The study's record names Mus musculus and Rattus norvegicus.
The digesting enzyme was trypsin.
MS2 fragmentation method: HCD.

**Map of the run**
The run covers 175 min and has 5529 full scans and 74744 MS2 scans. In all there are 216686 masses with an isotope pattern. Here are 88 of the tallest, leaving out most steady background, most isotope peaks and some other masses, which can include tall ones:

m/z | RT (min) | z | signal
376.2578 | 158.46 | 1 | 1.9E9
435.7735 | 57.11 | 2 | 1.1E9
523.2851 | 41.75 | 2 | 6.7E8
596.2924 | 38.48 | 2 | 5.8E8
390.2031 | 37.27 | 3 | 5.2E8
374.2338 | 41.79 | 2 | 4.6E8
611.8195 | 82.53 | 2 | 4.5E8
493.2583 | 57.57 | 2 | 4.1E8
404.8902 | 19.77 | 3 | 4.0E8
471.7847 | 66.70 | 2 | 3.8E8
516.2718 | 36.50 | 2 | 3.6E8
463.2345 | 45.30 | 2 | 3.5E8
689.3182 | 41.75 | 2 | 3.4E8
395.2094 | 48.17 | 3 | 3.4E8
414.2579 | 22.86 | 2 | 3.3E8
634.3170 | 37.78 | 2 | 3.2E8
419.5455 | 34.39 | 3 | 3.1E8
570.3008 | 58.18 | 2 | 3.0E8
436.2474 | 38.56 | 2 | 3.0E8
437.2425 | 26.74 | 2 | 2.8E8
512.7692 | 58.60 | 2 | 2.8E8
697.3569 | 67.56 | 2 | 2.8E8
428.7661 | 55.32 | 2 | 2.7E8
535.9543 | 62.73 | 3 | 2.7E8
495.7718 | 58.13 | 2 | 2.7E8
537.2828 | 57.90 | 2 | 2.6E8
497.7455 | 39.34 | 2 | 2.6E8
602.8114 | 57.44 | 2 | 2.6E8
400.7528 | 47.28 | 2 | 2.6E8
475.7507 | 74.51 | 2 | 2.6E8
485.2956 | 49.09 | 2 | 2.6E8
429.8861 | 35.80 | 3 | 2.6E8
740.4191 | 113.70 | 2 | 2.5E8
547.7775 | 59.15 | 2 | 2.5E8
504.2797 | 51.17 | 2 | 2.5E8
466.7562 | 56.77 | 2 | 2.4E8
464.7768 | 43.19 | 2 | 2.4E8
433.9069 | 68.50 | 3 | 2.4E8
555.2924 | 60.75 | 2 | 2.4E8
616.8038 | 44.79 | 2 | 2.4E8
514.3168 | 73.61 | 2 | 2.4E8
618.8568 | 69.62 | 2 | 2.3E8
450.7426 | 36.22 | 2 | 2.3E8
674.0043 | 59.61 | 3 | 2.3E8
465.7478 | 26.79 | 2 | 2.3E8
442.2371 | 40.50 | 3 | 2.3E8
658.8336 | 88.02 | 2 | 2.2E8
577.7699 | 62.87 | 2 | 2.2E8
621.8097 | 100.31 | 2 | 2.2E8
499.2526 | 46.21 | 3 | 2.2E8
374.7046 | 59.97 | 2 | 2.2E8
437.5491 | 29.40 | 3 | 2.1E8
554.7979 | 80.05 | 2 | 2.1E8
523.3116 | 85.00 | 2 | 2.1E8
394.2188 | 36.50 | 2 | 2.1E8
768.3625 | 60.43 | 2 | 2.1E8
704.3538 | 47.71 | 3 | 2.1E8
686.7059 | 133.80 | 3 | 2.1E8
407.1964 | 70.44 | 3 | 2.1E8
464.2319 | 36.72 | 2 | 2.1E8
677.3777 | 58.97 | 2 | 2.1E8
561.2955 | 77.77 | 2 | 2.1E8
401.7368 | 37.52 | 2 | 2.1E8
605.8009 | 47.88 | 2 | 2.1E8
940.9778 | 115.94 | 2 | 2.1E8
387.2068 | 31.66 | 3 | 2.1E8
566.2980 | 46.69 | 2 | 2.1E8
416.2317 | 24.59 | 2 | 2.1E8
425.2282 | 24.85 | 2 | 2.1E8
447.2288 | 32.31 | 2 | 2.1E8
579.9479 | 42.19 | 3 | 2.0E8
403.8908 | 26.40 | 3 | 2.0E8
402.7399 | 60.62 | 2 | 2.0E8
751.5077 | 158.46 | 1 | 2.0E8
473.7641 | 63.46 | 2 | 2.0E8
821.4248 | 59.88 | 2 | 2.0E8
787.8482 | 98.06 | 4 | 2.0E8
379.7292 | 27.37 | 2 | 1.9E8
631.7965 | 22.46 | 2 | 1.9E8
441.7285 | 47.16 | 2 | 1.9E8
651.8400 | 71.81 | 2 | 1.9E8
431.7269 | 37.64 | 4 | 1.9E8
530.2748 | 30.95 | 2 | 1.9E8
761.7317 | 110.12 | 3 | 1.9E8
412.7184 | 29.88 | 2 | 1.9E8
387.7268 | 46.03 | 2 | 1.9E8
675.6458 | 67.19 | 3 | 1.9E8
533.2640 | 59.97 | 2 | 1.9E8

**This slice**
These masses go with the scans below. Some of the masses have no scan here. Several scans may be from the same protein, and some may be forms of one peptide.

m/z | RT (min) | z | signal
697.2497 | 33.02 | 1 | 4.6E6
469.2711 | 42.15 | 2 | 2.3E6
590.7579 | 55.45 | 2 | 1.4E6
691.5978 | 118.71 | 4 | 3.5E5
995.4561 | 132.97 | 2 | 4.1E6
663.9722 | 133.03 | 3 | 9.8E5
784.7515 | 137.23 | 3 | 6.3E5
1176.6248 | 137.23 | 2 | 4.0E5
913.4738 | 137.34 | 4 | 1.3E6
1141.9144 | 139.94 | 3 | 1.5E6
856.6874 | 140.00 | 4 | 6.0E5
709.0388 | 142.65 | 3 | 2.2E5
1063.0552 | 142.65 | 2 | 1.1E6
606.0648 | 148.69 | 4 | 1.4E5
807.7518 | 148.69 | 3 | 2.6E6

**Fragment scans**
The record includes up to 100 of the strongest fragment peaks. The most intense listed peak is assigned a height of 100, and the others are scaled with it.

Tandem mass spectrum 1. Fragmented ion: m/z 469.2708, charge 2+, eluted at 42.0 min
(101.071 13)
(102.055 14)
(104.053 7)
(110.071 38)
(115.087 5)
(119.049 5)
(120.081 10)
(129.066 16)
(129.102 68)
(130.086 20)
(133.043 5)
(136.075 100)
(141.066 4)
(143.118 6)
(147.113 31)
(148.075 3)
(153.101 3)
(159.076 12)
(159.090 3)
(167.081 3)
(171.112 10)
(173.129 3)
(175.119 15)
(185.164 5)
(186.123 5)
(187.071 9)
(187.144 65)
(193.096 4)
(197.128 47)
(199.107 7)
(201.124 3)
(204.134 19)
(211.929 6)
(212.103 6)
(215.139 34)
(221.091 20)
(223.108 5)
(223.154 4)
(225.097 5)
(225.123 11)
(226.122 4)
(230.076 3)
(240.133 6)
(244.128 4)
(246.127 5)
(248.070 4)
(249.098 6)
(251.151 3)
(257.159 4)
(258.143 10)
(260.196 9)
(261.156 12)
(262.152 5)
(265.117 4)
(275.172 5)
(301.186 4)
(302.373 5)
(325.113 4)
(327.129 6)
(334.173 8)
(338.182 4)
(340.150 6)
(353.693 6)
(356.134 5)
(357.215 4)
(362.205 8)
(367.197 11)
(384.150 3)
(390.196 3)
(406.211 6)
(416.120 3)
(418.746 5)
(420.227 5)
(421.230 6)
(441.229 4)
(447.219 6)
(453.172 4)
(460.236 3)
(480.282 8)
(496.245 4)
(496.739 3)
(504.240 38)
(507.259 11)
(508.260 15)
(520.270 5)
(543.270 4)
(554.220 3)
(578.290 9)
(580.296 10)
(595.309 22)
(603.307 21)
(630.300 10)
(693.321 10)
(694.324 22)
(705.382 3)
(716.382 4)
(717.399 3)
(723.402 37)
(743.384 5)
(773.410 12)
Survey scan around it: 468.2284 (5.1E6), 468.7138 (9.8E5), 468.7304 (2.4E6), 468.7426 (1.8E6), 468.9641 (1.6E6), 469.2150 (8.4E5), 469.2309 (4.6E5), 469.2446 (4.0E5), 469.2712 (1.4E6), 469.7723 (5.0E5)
Shortlist:
* TLKDLYGK 0.95
Interpreted peaks: [(136.08, "imm(Y)"), (129.10, "y1-18"), (187.14, "a2"), (197.13, "b2-18"), (723.40, "y6"), (215.14, "b2"), (147.11, "y1"), (595.31, "y5"), (130.09, "y1-17"), (204.13, "y2"), (773.41, "b7-18"), (367.20, "y3"), (480.28, "y4"), (362.21, "y6(2+)"), (353.69, "y6-17(2+)"), (186.12, "y2-18"), (418.75, "y7(2+)"), (520.27, "int(KDLY)"), (357.22, "int(LKD)"), (441.23, "b4-17"), (244.13, "int(KD)")]
Probably co-isolated: YGLVGGEGGK (2+), giving b2 221.09, y3 261.16, b3 334.17, y4 390.20, y5 447.22, y6 504.24, y7 603.31

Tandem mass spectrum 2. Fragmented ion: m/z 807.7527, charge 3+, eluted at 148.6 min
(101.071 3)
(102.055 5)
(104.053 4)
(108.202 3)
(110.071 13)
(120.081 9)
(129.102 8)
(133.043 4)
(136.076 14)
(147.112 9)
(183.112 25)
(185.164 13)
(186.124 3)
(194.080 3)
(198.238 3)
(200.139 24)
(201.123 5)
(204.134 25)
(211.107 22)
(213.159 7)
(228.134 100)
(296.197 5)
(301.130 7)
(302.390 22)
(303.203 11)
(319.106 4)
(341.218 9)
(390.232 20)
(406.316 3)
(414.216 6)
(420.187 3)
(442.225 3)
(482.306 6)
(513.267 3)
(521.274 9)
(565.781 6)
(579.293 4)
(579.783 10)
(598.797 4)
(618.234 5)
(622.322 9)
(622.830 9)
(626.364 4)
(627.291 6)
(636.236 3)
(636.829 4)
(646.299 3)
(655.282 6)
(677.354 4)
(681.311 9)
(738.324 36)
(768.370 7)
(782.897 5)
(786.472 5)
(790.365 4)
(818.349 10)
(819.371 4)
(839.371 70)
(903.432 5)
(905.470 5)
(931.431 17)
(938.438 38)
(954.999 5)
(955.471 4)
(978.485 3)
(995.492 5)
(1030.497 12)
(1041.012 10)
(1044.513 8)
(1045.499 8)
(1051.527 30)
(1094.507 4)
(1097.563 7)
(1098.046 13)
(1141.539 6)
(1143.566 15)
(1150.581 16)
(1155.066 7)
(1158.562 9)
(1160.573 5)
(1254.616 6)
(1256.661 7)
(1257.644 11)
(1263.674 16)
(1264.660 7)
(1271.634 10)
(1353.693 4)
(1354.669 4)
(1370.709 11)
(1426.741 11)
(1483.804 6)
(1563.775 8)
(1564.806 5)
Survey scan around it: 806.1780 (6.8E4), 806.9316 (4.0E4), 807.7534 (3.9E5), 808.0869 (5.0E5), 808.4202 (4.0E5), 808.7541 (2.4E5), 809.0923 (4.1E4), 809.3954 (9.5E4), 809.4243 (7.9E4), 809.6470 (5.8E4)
Shortlist:
* LNLGDTMLHYLVLVTGC(cam)MSVGK 0.99
Interpreted peaks: [(228.13, "b2"), (839.37, "y8"), (938.44, "y9"), (738.32, "y7"), (1051.53, "y10"), (183.11, "int(VT-18)"), (204.13, "y2"), (200.14, "a2"), (211.11, "b2-17"), (390.23, "y4"), (1150.58, "y11"), (1263.67, "y12"), (136.08, "imm(Y)"), (110.07, "imm(H)"), (185.16, "int(LV-28)"), (1426.74, "y13"), (303.20, "y3"), (1370.71, "b12"), (1271.63, "b11"), (579.78, "b10(2+)"), (1041.01, "y19(2+)"), (147.11, "y1"), (341.22, "b3"), (521.27, "y5"), (681.31, "y6"), (1158.56, "b10"), (129.10, "y1-18"), (1563.78, "y14"), (1097.56, "y20(2+)"), (1264.66, "y12 13C"), (213.16, "int(LV)"), (301.13, "int(HY)"), (414.22, "int(LHY)"), (1254.62, "b11-17"), (1483.80, "b13"), (1141.54, "b10-17"), (955.00, "y17(2+)"), (201.12, "int(VT)"), (995.49, "b9"), (319.11, "int(TGC(cam))"), (1353.69, "b12-17"), (677.35, "b12-17(2+)"), (104.05, "imm(M)"), (133.04, "imm(C(cam))"), (978.49, "b9-17"), (513.27, "b5"), (186.12, "y2-18"), (420.19, "y8(2+)")]

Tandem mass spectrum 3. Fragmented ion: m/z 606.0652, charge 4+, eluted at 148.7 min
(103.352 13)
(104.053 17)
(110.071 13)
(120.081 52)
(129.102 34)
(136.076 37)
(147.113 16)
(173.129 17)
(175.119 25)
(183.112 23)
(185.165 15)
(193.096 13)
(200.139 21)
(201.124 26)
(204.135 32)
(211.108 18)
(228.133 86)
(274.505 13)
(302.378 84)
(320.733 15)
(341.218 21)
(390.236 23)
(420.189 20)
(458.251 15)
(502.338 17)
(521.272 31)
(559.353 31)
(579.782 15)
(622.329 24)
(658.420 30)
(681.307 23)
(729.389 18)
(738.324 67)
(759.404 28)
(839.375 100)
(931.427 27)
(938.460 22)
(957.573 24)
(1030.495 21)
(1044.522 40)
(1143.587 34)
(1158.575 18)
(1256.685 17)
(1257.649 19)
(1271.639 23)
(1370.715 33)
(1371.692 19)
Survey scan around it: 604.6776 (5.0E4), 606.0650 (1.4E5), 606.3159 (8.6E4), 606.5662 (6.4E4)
Same neutral mass as scan 2, in a different charge state and at about the same time. The peaks in common include scan 2's y1, y2, y4, y5, y6, y7, y8 and y8(2+).
Shortlist:
* LNLGDTMLHYLVLVTGC(cam)MSVGK 0.99
Interpreted peaks: [(839.38, "y8"), (228.13, "b2"), (738.32, "y7"), (136.08, "imm(Y)"), (129.10, "y1-18"), (1370.72, "b12"), (204.14, "y2"), (521.27, "y5"), (201.12, "int(VT)"), (390.24, "y4"), (183.11, "int(VT-18)"), (1271.64, "b11"), (681.31, "y6"), (938.46, "y9"), (200.14, "a2"), (341.22, "b3"), (420.19, "y8(2+)"), (211.11, "b2-17"), (1158.58, "b10"), (173.13, "int(VT-28)"), (104.05, "imm(M)"), (147.11, "y1"), (579.78, "b10(2+)"), (110.07, "imm(H)")]

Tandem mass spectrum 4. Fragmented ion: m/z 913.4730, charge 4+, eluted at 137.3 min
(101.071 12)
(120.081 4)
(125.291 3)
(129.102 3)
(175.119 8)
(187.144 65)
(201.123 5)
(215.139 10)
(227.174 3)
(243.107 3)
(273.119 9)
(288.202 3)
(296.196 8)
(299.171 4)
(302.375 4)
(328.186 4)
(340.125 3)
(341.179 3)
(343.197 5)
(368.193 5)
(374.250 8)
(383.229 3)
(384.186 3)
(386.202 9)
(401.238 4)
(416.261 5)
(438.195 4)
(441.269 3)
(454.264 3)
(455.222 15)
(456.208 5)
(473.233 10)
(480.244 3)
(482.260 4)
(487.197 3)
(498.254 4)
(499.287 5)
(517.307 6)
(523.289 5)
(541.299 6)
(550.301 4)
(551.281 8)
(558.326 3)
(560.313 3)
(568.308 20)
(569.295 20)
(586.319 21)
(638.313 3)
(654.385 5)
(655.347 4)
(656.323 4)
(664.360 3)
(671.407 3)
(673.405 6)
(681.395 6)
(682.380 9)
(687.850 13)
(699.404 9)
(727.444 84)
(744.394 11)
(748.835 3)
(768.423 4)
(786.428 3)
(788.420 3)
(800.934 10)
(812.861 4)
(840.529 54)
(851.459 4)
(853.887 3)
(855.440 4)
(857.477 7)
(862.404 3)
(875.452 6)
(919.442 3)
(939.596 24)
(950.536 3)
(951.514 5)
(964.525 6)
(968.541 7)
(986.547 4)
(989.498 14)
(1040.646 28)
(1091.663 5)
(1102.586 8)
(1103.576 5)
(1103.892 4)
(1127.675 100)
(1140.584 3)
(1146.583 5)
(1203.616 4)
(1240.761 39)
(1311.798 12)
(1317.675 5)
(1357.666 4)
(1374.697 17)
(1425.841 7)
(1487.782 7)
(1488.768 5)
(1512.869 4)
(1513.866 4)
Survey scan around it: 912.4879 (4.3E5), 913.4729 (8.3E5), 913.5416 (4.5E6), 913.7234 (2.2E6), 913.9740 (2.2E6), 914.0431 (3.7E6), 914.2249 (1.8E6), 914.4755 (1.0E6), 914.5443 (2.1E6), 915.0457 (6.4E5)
Shortlist:
* TIQNNFFDSSKQEAIDVLLLGNTLNSDLADKAR 0.99
Interpreted peaks: [(187.14, "a2"), (1374.70, "y13"), (989.50, "y9"), (687.85, "y13(2+)"), (101.07, "imm(Q)"), (744.39, "y14(2+)"), (215.14, "b2"), (473.23, "int(SKQE)"), (800.93, "y15(2+)"), (386.20, "y7-17(2+)"), (273.12, "int(GNT)"), (1102.59, "y10"), (175.12, "y1"), (374.25, "y3"), (1487.78, "y14"), (857.48, "y16(2+)"), (875.45, "y8"), (673.41, "y6"), (964.53, "y18(2+)"), (1103.58, "y10 13C"), (343.20, "b3"), (1317.68, "y12"), (1488.77, "y14 13C"), (328.19, "int(IDV)"), (1357.67, "y13-17"), (1203.62, "y11"), (120.08, "imm(F)"), (441.27, "int(IDVL)"), (788.42, "y7"), (560.31, "y5")]
Probably co-isolated: LSLSNAISTVLPLTQLR (2+), giving b2 201.12, y2 288.20, b4 401.24, y3 416.26, y4 517.31, b6 586.32, b7 699.40, y6 727.44, b8 786.43, y7 840.53, y8 939.60, b10 986.55, y9 1040.65, y10 1127.68, y11 1240.76, y12 1311.80, y13 1425.84, y14 1512.87

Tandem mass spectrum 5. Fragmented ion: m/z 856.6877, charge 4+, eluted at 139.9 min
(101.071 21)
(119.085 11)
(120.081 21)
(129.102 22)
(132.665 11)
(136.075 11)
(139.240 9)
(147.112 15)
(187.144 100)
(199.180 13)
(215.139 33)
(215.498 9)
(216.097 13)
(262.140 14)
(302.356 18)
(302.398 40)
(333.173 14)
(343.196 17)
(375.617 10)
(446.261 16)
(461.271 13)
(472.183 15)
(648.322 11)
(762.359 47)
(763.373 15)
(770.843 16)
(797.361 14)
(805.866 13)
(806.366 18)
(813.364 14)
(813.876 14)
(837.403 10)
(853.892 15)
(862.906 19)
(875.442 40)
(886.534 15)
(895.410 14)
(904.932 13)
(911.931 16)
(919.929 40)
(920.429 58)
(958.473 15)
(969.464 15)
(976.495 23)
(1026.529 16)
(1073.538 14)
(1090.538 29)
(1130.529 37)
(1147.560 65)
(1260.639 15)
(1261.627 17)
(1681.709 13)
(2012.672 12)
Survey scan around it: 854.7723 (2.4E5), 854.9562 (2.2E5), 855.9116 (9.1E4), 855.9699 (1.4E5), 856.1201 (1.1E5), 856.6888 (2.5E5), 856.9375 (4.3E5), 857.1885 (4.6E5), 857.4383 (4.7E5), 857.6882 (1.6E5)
Compared with scan 4, the neutral mass is about 227.14 Da lighter. Recurring here: that scan's b2 and b3. Moved by the same mass: that scan's y3 to 147.11 (y1 here), y5 to 333.17 (y3 here), y6 to 446.26 (y4 here), y8 to 648.32 (y6 here), y9 to 762.36 (y7 here).
Shortlist:
* TIQNNFFDSSKQEAIDVLLLGNTLNSDLADK 0.99
Interpreted peaks: [(187.14, "a2"), (1147.56, "y11"), (920.43, "b16(2+) 13C"), (762.36, "y7"), (919.93, "b16(2+)"), (875.44, "y8"), (1130.53, "y11-17"), (215.14, "b2"), (1090.54, "y10"), (976.50, "y9"), (129.10, "y1-18"), (101.07, "imm(Q)"), (120.08, "imm(F)"), (806.37, "b14(2+) 13C"), (1261.63, "y12 13C"), (343.20, "b3"), (446.26, "y4"), (763.37, "y7 13C"), (969.46, "b17(2+)"), (853.89, "b15-17(2+)"), (958.47, "y9-18"), (147.11, "y1"), (1260.64, "y12"), (333.17, "y3"), (262.14, "y2"), (797.36, "b14-17(2+)"), (216.10, "int(NT)"), (805.87, "b14(2+)"), (648.32, "y6")]

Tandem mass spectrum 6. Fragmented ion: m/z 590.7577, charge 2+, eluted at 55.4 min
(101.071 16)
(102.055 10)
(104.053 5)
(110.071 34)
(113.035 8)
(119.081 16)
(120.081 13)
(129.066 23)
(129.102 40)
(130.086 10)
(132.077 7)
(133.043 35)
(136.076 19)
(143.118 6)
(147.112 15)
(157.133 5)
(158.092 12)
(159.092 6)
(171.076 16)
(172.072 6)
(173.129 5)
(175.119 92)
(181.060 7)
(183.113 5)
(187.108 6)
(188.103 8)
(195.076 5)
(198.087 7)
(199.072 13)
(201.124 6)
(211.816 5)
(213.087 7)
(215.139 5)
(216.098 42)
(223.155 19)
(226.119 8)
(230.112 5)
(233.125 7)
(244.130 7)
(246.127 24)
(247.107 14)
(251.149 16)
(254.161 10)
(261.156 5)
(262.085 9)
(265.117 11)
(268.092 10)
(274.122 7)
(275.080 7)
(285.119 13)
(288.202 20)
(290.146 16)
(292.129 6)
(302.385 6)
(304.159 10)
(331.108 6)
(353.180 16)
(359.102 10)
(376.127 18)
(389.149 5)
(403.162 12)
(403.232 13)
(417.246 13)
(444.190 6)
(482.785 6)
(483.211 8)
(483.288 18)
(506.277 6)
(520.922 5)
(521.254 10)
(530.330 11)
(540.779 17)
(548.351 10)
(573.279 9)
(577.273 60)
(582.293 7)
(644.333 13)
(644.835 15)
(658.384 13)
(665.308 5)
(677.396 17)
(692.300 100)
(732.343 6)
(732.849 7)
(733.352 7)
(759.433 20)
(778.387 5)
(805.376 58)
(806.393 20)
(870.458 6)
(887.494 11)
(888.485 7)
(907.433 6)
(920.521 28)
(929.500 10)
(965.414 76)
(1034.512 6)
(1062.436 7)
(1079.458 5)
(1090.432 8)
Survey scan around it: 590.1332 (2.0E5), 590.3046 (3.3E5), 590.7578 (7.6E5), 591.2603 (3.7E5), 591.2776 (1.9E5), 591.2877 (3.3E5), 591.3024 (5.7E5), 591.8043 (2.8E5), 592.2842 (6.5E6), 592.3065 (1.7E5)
Shortlist:
* TNC(cam)LDC(pam)LDR 0.90
Interpreted peaks: [(692.30, "y5"), (175.12, "y1"), (965.41, "y7"), (577.27, "y4"), (805.38, "y6"), (216.10, "b2"), (133.04, "imm(C(cam))"), (376.13, "b3"), (290.15, "y2"), (199.07, "b2-17"), (403.23, "y3"), (403.16, "int(LDC(pam))"), (158.09, "y1-17"), (359.10, "b3-17"), (188.10, "a2"), (483.21, "y7(2+)"), (1062.44, "y8-17"), (198.09, "b2-18"), (389.15, "int(C(cam)LD)"), (1079.46, "y8")]

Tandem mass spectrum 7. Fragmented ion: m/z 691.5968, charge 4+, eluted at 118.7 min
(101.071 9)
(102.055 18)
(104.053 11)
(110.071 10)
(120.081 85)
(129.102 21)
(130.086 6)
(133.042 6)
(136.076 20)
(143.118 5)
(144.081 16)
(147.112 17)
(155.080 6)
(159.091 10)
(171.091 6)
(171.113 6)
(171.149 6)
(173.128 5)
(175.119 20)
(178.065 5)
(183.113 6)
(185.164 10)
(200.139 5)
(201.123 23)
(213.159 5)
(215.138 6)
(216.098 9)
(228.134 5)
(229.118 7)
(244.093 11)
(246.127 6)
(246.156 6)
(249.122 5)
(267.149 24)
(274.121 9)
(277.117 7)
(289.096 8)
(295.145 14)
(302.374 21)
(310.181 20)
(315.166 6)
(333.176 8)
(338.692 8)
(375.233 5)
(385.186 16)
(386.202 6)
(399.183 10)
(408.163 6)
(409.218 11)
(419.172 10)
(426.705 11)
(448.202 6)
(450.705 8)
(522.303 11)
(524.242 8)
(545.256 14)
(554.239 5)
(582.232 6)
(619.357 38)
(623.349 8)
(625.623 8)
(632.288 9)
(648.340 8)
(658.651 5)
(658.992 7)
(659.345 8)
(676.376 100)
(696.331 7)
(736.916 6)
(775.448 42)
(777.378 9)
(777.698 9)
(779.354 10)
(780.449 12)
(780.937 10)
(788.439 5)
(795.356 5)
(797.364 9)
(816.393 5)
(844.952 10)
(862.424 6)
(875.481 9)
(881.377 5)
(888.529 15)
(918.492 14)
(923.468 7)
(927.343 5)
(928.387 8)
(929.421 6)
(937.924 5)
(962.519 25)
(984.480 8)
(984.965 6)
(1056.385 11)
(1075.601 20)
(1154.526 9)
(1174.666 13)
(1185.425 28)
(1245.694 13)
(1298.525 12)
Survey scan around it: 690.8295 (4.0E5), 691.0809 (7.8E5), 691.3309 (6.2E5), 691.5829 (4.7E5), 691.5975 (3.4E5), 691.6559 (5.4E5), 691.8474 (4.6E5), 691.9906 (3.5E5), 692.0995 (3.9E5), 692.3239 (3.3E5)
Shortlist:
* HKEEC(cam)LMFESGAVAVLSSAEKEAIK 0.99
Interpreted peaks: [(120.08, "imm(F)"), (962.52, "y9"), (129.10, "y1-18"), (1075.60, "y10"), (102.06, "imm(E)"), (147.11, "y1"), (918.49, "y18(2+)"), (1245.69, "y12"), (1174.67, "y11"), (780.45, "y16(2+)"), (104.05, "imm(M)"), (844.95, "y17(2+)"), (779.35, "b6-18"), (110.07, "imm(H)"), (399.18, "b6(2+)"), (875.48, "y8"), (216.10, "int(SGA)"), (797.36, "b6"), (524.24, "b4"), (928.39, "b7"), (623.35, "y12(2+)"), (736.92, "y15(2+)"), (315.17, "int(SGAV)"), (408.16, "int(MFE)"), (133.04, "imm(C(cam))"), (130.09, "y1-17"), (228.13, "int(GAV)"), (795.36, "b14(2+)"), (788.44, "y7")]

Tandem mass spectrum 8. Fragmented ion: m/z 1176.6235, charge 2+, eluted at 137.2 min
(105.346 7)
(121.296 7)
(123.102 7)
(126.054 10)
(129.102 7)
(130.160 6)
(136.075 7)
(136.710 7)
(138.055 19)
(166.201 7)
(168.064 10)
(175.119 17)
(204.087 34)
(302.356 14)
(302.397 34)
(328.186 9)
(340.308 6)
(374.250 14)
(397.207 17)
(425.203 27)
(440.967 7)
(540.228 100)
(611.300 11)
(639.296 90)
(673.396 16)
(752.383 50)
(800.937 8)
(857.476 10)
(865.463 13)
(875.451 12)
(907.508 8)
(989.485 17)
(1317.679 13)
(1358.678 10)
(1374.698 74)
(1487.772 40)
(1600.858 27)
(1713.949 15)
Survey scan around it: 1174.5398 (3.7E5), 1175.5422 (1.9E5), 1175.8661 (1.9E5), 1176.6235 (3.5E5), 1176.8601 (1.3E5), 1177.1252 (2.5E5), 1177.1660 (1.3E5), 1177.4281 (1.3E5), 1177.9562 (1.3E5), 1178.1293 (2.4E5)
Relative to scan 4, the neutral mass is about 1298.63 Da lighter. Recurring here: that scan's y6, y8, y9, y12, y13, y14, y15(2+) and y16(2+).
Shortlist:
* (pyro)-QEAIDVLLLGNTLNSDLADKAR 0.99
Interpreted peaks: [(540.23, "b5"), (639.30, "b6"), (1374.70, "y13"), (752.38, "b7"), (1487.77, "y14"), (425.20, "b4"), (1600.86, "y15"), (175.12, "y1"), (397.21, "a4"), (989.49, "y9"), (673.40, "y6"), (1713.95, "y16"), (374.25, "y3"), (865.46, "b8"), (1317.68, "y12"), (875.45, "y8"), (611.30, "a6"), (857.48, "y16(2+)"), (328.19, "int(IDV)"), (800.94, "y15(2+)")]

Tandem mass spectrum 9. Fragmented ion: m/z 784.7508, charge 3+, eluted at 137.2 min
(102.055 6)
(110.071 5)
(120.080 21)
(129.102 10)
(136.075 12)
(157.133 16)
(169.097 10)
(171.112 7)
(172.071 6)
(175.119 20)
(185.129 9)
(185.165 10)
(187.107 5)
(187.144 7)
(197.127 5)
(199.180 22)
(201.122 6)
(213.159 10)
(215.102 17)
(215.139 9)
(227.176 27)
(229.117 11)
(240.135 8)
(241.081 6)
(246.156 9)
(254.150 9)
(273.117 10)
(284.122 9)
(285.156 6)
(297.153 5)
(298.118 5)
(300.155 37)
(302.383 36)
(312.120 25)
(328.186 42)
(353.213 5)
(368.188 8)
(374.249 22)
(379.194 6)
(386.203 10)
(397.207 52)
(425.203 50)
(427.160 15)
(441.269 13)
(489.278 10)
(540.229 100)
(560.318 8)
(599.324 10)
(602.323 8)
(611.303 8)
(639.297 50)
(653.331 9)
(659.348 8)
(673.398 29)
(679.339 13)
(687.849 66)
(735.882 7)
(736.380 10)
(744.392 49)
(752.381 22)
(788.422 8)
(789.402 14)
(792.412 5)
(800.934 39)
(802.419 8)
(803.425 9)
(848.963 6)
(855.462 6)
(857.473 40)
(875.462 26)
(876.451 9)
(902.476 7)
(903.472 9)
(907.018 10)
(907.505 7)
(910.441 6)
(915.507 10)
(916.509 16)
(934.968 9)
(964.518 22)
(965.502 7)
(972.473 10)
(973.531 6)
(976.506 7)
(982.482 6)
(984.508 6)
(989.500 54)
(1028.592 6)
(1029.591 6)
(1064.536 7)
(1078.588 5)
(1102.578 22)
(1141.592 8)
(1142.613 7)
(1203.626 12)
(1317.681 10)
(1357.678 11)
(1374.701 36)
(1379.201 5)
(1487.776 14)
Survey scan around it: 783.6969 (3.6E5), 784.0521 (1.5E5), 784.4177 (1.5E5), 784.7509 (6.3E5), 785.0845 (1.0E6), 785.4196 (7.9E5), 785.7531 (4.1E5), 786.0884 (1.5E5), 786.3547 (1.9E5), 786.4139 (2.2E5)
The same neutral mass as scan 8, at another charge and at about the same time. The peaks in common include scan 8's y6, y8, y9, y12, y13, y14, y15(2+) and y16(2+).
Shortlist:
* (pyro)-QEAIDVLLLGNTLNSDLADKAR 0.99
Interpreted peaks: [(540.23, "b5"), (687.85, "y13(2+)"), (989.50, "y9"), (397.21, "a4"), (639.30, "b6"), (425.20, "b4"), (744.39, "y14(2+)"), (328.19, "int(IDV)"), (857.47, "y16(2+)"), (800.93, "y15(2+)"), (300.16, "int(AID)"), (1374.70, "y13"), (673.40, "y6"), (227.18, "int(LL)"), (875.46, "y8"), (312.12, "b3"), (199.18, "int(LL-28)"), (964.52, "y18(2+)"), (752.38, "b7"), (374.25, "y3"), (1102.58, "y10"), (175.12, "y1"), (215.10, "int(DV)"), (157.13, "int(AI-28)"), (1487.78, "y14"), (441.27, "int(IDVL)"), (679.34, "y13-17(2+)"), (1203.63, "y11"), (1357.68, "y13-17"), (229.12, "int(ID)"), (907.02, "y17(2+)"), (489.28, "y4"), (1317.68, "y12"), (213.16, "int(VL)"), (736.38, "y14-17(2+) 13C"), (386.20, "y7-17(2+)"), (972.47, "y9-17"), (273.12, "int(GNT)"), (185.17, "int(VL-28)"), (246.16, "y2"), (284.12, "a3"), (185.13, "int(AI)"), (876.45, "y8 13C"), (215.14, "int(TL)"), (560.32, "y5"), (788.42, "y7"), (659.35, "y12(2+)"), (611.30, "a6"), (602.32, "y11(2+)"), (187.14, "int(TL-28)"), (907.51, "y17(2+) 13C"), (735.88, "y14-17(2+)"), (171.11, "int(LG)"), (848.96, "y16-17(2+)"), (201.12, "int(ID-28)"), (285.16, "int(LGN)"), (102.06, "imm(E)"), (241.08, "b2"), (172.07, "int(GN)"), (187.11, "int(DV-28)"), (792.41, "y15-17(2+)"), (197.13, "int(TL-18)")]

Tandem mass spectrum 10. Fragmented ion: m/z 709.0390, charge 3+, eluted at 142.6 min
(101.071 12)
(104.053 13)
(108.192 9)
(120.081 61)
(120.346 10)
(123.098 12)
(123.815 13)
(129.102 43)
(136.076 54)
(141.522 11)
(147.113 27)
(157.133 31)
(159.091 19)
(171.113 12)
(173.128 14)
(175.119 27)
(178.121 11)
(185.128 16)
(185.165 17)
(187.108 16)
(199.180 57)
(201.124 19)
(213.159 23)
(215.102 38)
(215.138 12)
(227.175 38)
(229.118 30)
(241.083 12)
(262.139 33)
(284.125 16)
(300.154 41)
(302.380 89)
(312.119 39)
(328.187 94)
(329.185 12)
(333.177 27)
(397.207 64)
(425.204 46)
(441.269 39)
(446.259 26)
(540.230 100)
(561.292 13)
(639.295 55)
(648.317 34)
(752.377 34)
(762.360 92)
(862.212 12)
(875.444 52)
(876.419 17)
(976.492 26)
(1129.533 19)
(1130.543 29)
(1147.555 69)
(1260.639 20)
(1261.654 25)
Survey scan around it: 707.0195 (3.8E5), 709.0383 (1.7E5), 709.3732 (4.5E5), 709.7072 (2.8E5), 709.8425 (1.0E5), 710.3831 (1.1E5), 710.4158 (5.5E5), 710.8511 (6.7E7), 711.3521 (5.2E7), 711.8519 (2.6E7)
Against scan 9, the neutral mass is about 227.14 Da lighter. Recurring here: that scan's b2, b3, b4, b5, b6 and b7. Shifted by that mass: that scan's y3 to 147.11 (y1 here), y4 to 262.14 (y2 here), y5 to 333.18 (y3 here), y6 to 446.26 (y4 here), y7 to 561.29 (y5 here).
Shortlist:
* (pyro)-QEAIDVLLLGNTLNSDLADK 0.99
Interpreted peaks: [(540.23, "b5"), (328.19, "int(IDV)"), (762.36, "y7"), (1147.56, "y11"), (397.21, "a4"), (199.18, "int(LL-28)"), (639.30, "b6"), (875.44, "y8"), (425.20, "b4"), (129.10, "y1-18"), (300.15, "int(AID)"), (441.27, "int(IDVL)"), (312.12, "b3"), (215.10, "int(DV)"), (227.18, "int(LL)"), (648.32, "y6"), (752.38, "b7"), (262.14, "y2"), (157.13, "int(AI-28)"), (229.12, "int(ID)"), (1130.54, "y11-17"), (147.11, "y1"), (333.18, "y3"), (976.49, "y9"), (446.26, "y4"), (1261.65, "y12 13C"), (213.16, "int(VL)"), (1260.64, "y12"), (1129.53, "y11-18"), (201.12, "int(ID-28)"), (185.17, "int(VL-28)"), (187.11, "int(DV-28)"), (284.13, "a3"), (185.13, "int(AI)"), (561.29, "y5"), (171.11, "int(LG)"), (329.19, "int(NTL)"), (215.14, "int(TL)"), (101.07, "imm(Q)"), (241.08, "b2")]

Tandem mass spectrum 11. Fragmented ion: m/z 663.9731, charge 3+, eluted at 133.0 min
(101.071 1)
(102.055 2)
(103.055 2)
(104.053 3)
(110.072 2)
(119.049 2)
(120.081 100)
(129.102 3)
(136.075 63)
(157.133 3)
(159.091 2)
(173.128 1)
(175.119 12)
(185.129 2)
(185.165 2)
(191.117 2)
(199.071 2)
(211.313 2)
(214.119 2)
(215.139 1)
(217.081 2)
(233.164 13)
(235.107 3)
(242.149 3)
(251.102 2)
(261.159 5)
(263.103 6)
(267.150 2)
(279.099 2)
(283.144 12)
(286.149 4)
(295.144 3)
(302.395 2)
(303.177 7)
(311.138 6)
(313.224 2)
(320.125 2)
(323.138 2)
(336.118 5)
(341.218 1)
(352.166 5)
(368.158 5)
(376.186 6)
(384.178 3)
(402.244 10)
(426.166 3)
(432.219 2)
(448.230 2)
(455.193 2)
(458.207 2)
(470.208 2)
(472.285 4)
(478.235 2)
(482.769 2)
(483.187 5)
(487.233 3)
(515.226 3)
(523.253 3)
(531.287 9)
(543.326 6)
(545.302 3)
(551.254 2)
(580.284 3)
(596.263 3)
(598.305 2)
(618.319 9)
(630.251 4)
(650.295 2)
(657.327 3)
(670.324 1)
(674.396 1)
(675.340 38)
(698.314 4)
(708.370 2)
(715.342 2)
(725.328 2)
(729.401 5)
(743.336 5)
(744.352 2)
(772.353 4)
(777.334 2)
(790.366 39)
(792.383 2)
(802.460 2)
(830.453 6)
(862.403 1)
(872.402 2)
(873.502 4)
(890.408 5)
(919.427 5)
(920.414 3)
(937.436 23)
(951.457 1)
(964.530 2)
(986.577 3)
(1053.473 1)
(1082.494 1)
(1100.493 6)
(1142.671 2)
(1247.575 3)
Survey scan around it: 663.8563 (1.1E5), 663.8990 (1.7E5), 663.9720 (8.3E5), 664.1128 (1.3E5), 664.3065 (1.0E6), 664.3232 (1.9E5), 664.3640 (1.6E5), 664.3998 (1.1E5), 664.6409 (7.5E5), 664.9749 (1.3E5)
Shortlist:
* FLDYGFFYFDGSEVQR 0.99
Interpreted peaks: [(120.08, "imm(F)"), (136.08, "imm(Y)"), (790.37, "y7"), (675.34, "y6"), (937.44, "y8"), (233.16, "a2"), (283.14, "int(FY-28)"), (175.12, "y1"), (402.24, "y3"), (531.29, "y4"), (618.32, "y5"), (303.18, "y2"), (1100.49, "y9"), (263.10, "int(FD)"), (311.14, "int(FY)"), (376.19, "b3"), (919.43, "y8-18"), (890.41, "b7"), (336.12, "int(DYG)"), (483.19, "int(DYGF)"), (743.34, "b6"), (352.17, "int(GFF)"), (368.16, "int(YGF)"), (261.16, "b2"), (772.35, "y7-18"), (286.15, "y2-17"), (920.41, "y8-17"), (426.17, "int(YFD)"), (235.11, "int(FD-28)"), (295.14, "int(FF)"), (657.33, "y6-18"), (515.23, "int(YGFF)"), (1247.58, "y10"), (279.10, "int(DY)"), (715.34, "a6"), (251.10, "int(DY-28)"), (267.15, "int(FF-28)"), (102.06, "imm(E)"), (320.13, "int(FDG)"), (744.35, "b6 13C"), (725.33, "b6-18"), (217.08, "int(SE)"), (458.21, "int(FFY)"), (872.40, "b7-18"), (199.07, "int(SE-18)"), (101.07, "imm(Q)"), (1053.47, "b8"), (862.40, "a7"), (1082.49, "y9-18")]
Probably co-isolated: FAFLLESTMNEYIEQR (3+), giving y3 432.22, y4 545.30, y5 708.37, y7 951.46

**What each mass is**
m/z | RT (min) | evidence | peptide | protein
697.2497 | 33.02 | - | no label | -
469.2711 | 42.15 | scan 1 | TLKDLYGK | Synj1
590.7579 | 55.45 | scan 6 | TNC(cam)LDC(pam)LDR | Synj1
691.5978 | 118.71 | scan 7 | HKEEC(cam)LMFESGAVAVLSSAEKEAIK | Synj1
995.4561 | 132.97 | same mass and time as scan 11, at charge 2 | FLDYGFFYFDGSEVQR | Synj1
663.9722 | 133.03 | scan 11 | FLDYGFFYFDGSEVQR | Synj1
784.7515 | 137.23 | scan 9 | (pyro)-QEAIDVLLLGNTLNSDLADKAR | Synj1
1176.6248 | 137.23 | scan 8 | (pyro)-QEAIDVLLLGNTLNSDLADKAR | Synj1
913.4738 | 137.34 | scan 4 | TIQNNFFDSSKQEAIDVLLLGNTLNSDLADKAR | Synj1
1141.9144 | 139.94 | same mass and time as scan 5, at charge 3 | TIQNNFFDSSKQEAIDVLLLGNTLNSDLADK | Synj1
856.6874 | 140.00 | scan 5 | TIQNNFFDSSKQEAIDVLLLGNTLNSDLADK | Synj1
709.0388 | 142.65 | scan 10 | (pyro)-QEAIDVLLLGNTLNSDLADK | Synj1
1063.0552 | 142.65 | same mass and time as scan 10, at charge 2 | (pyro)-QEAIDVLLLGNTLNSDLADK | Synj1
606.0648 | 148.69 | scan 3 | LNLGDTMLHYLVLVTGC(cam)MSVGK | Synj1
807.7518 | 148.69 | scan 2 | LNLGDTMLHYLVLVTGC(cam)MSVGK | Synj1

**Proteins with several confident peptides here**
- Scans 1, 2, 3, 4, 5, 6, 7, 8, 9, 10 and 11: 9 peptides of Synaptojanin-1 (Synj1, Q8CHC4). These scans cover residues 26-50, 68-89, 288-295, 358-373, 381-389 and 462-494 of its 1574 residues.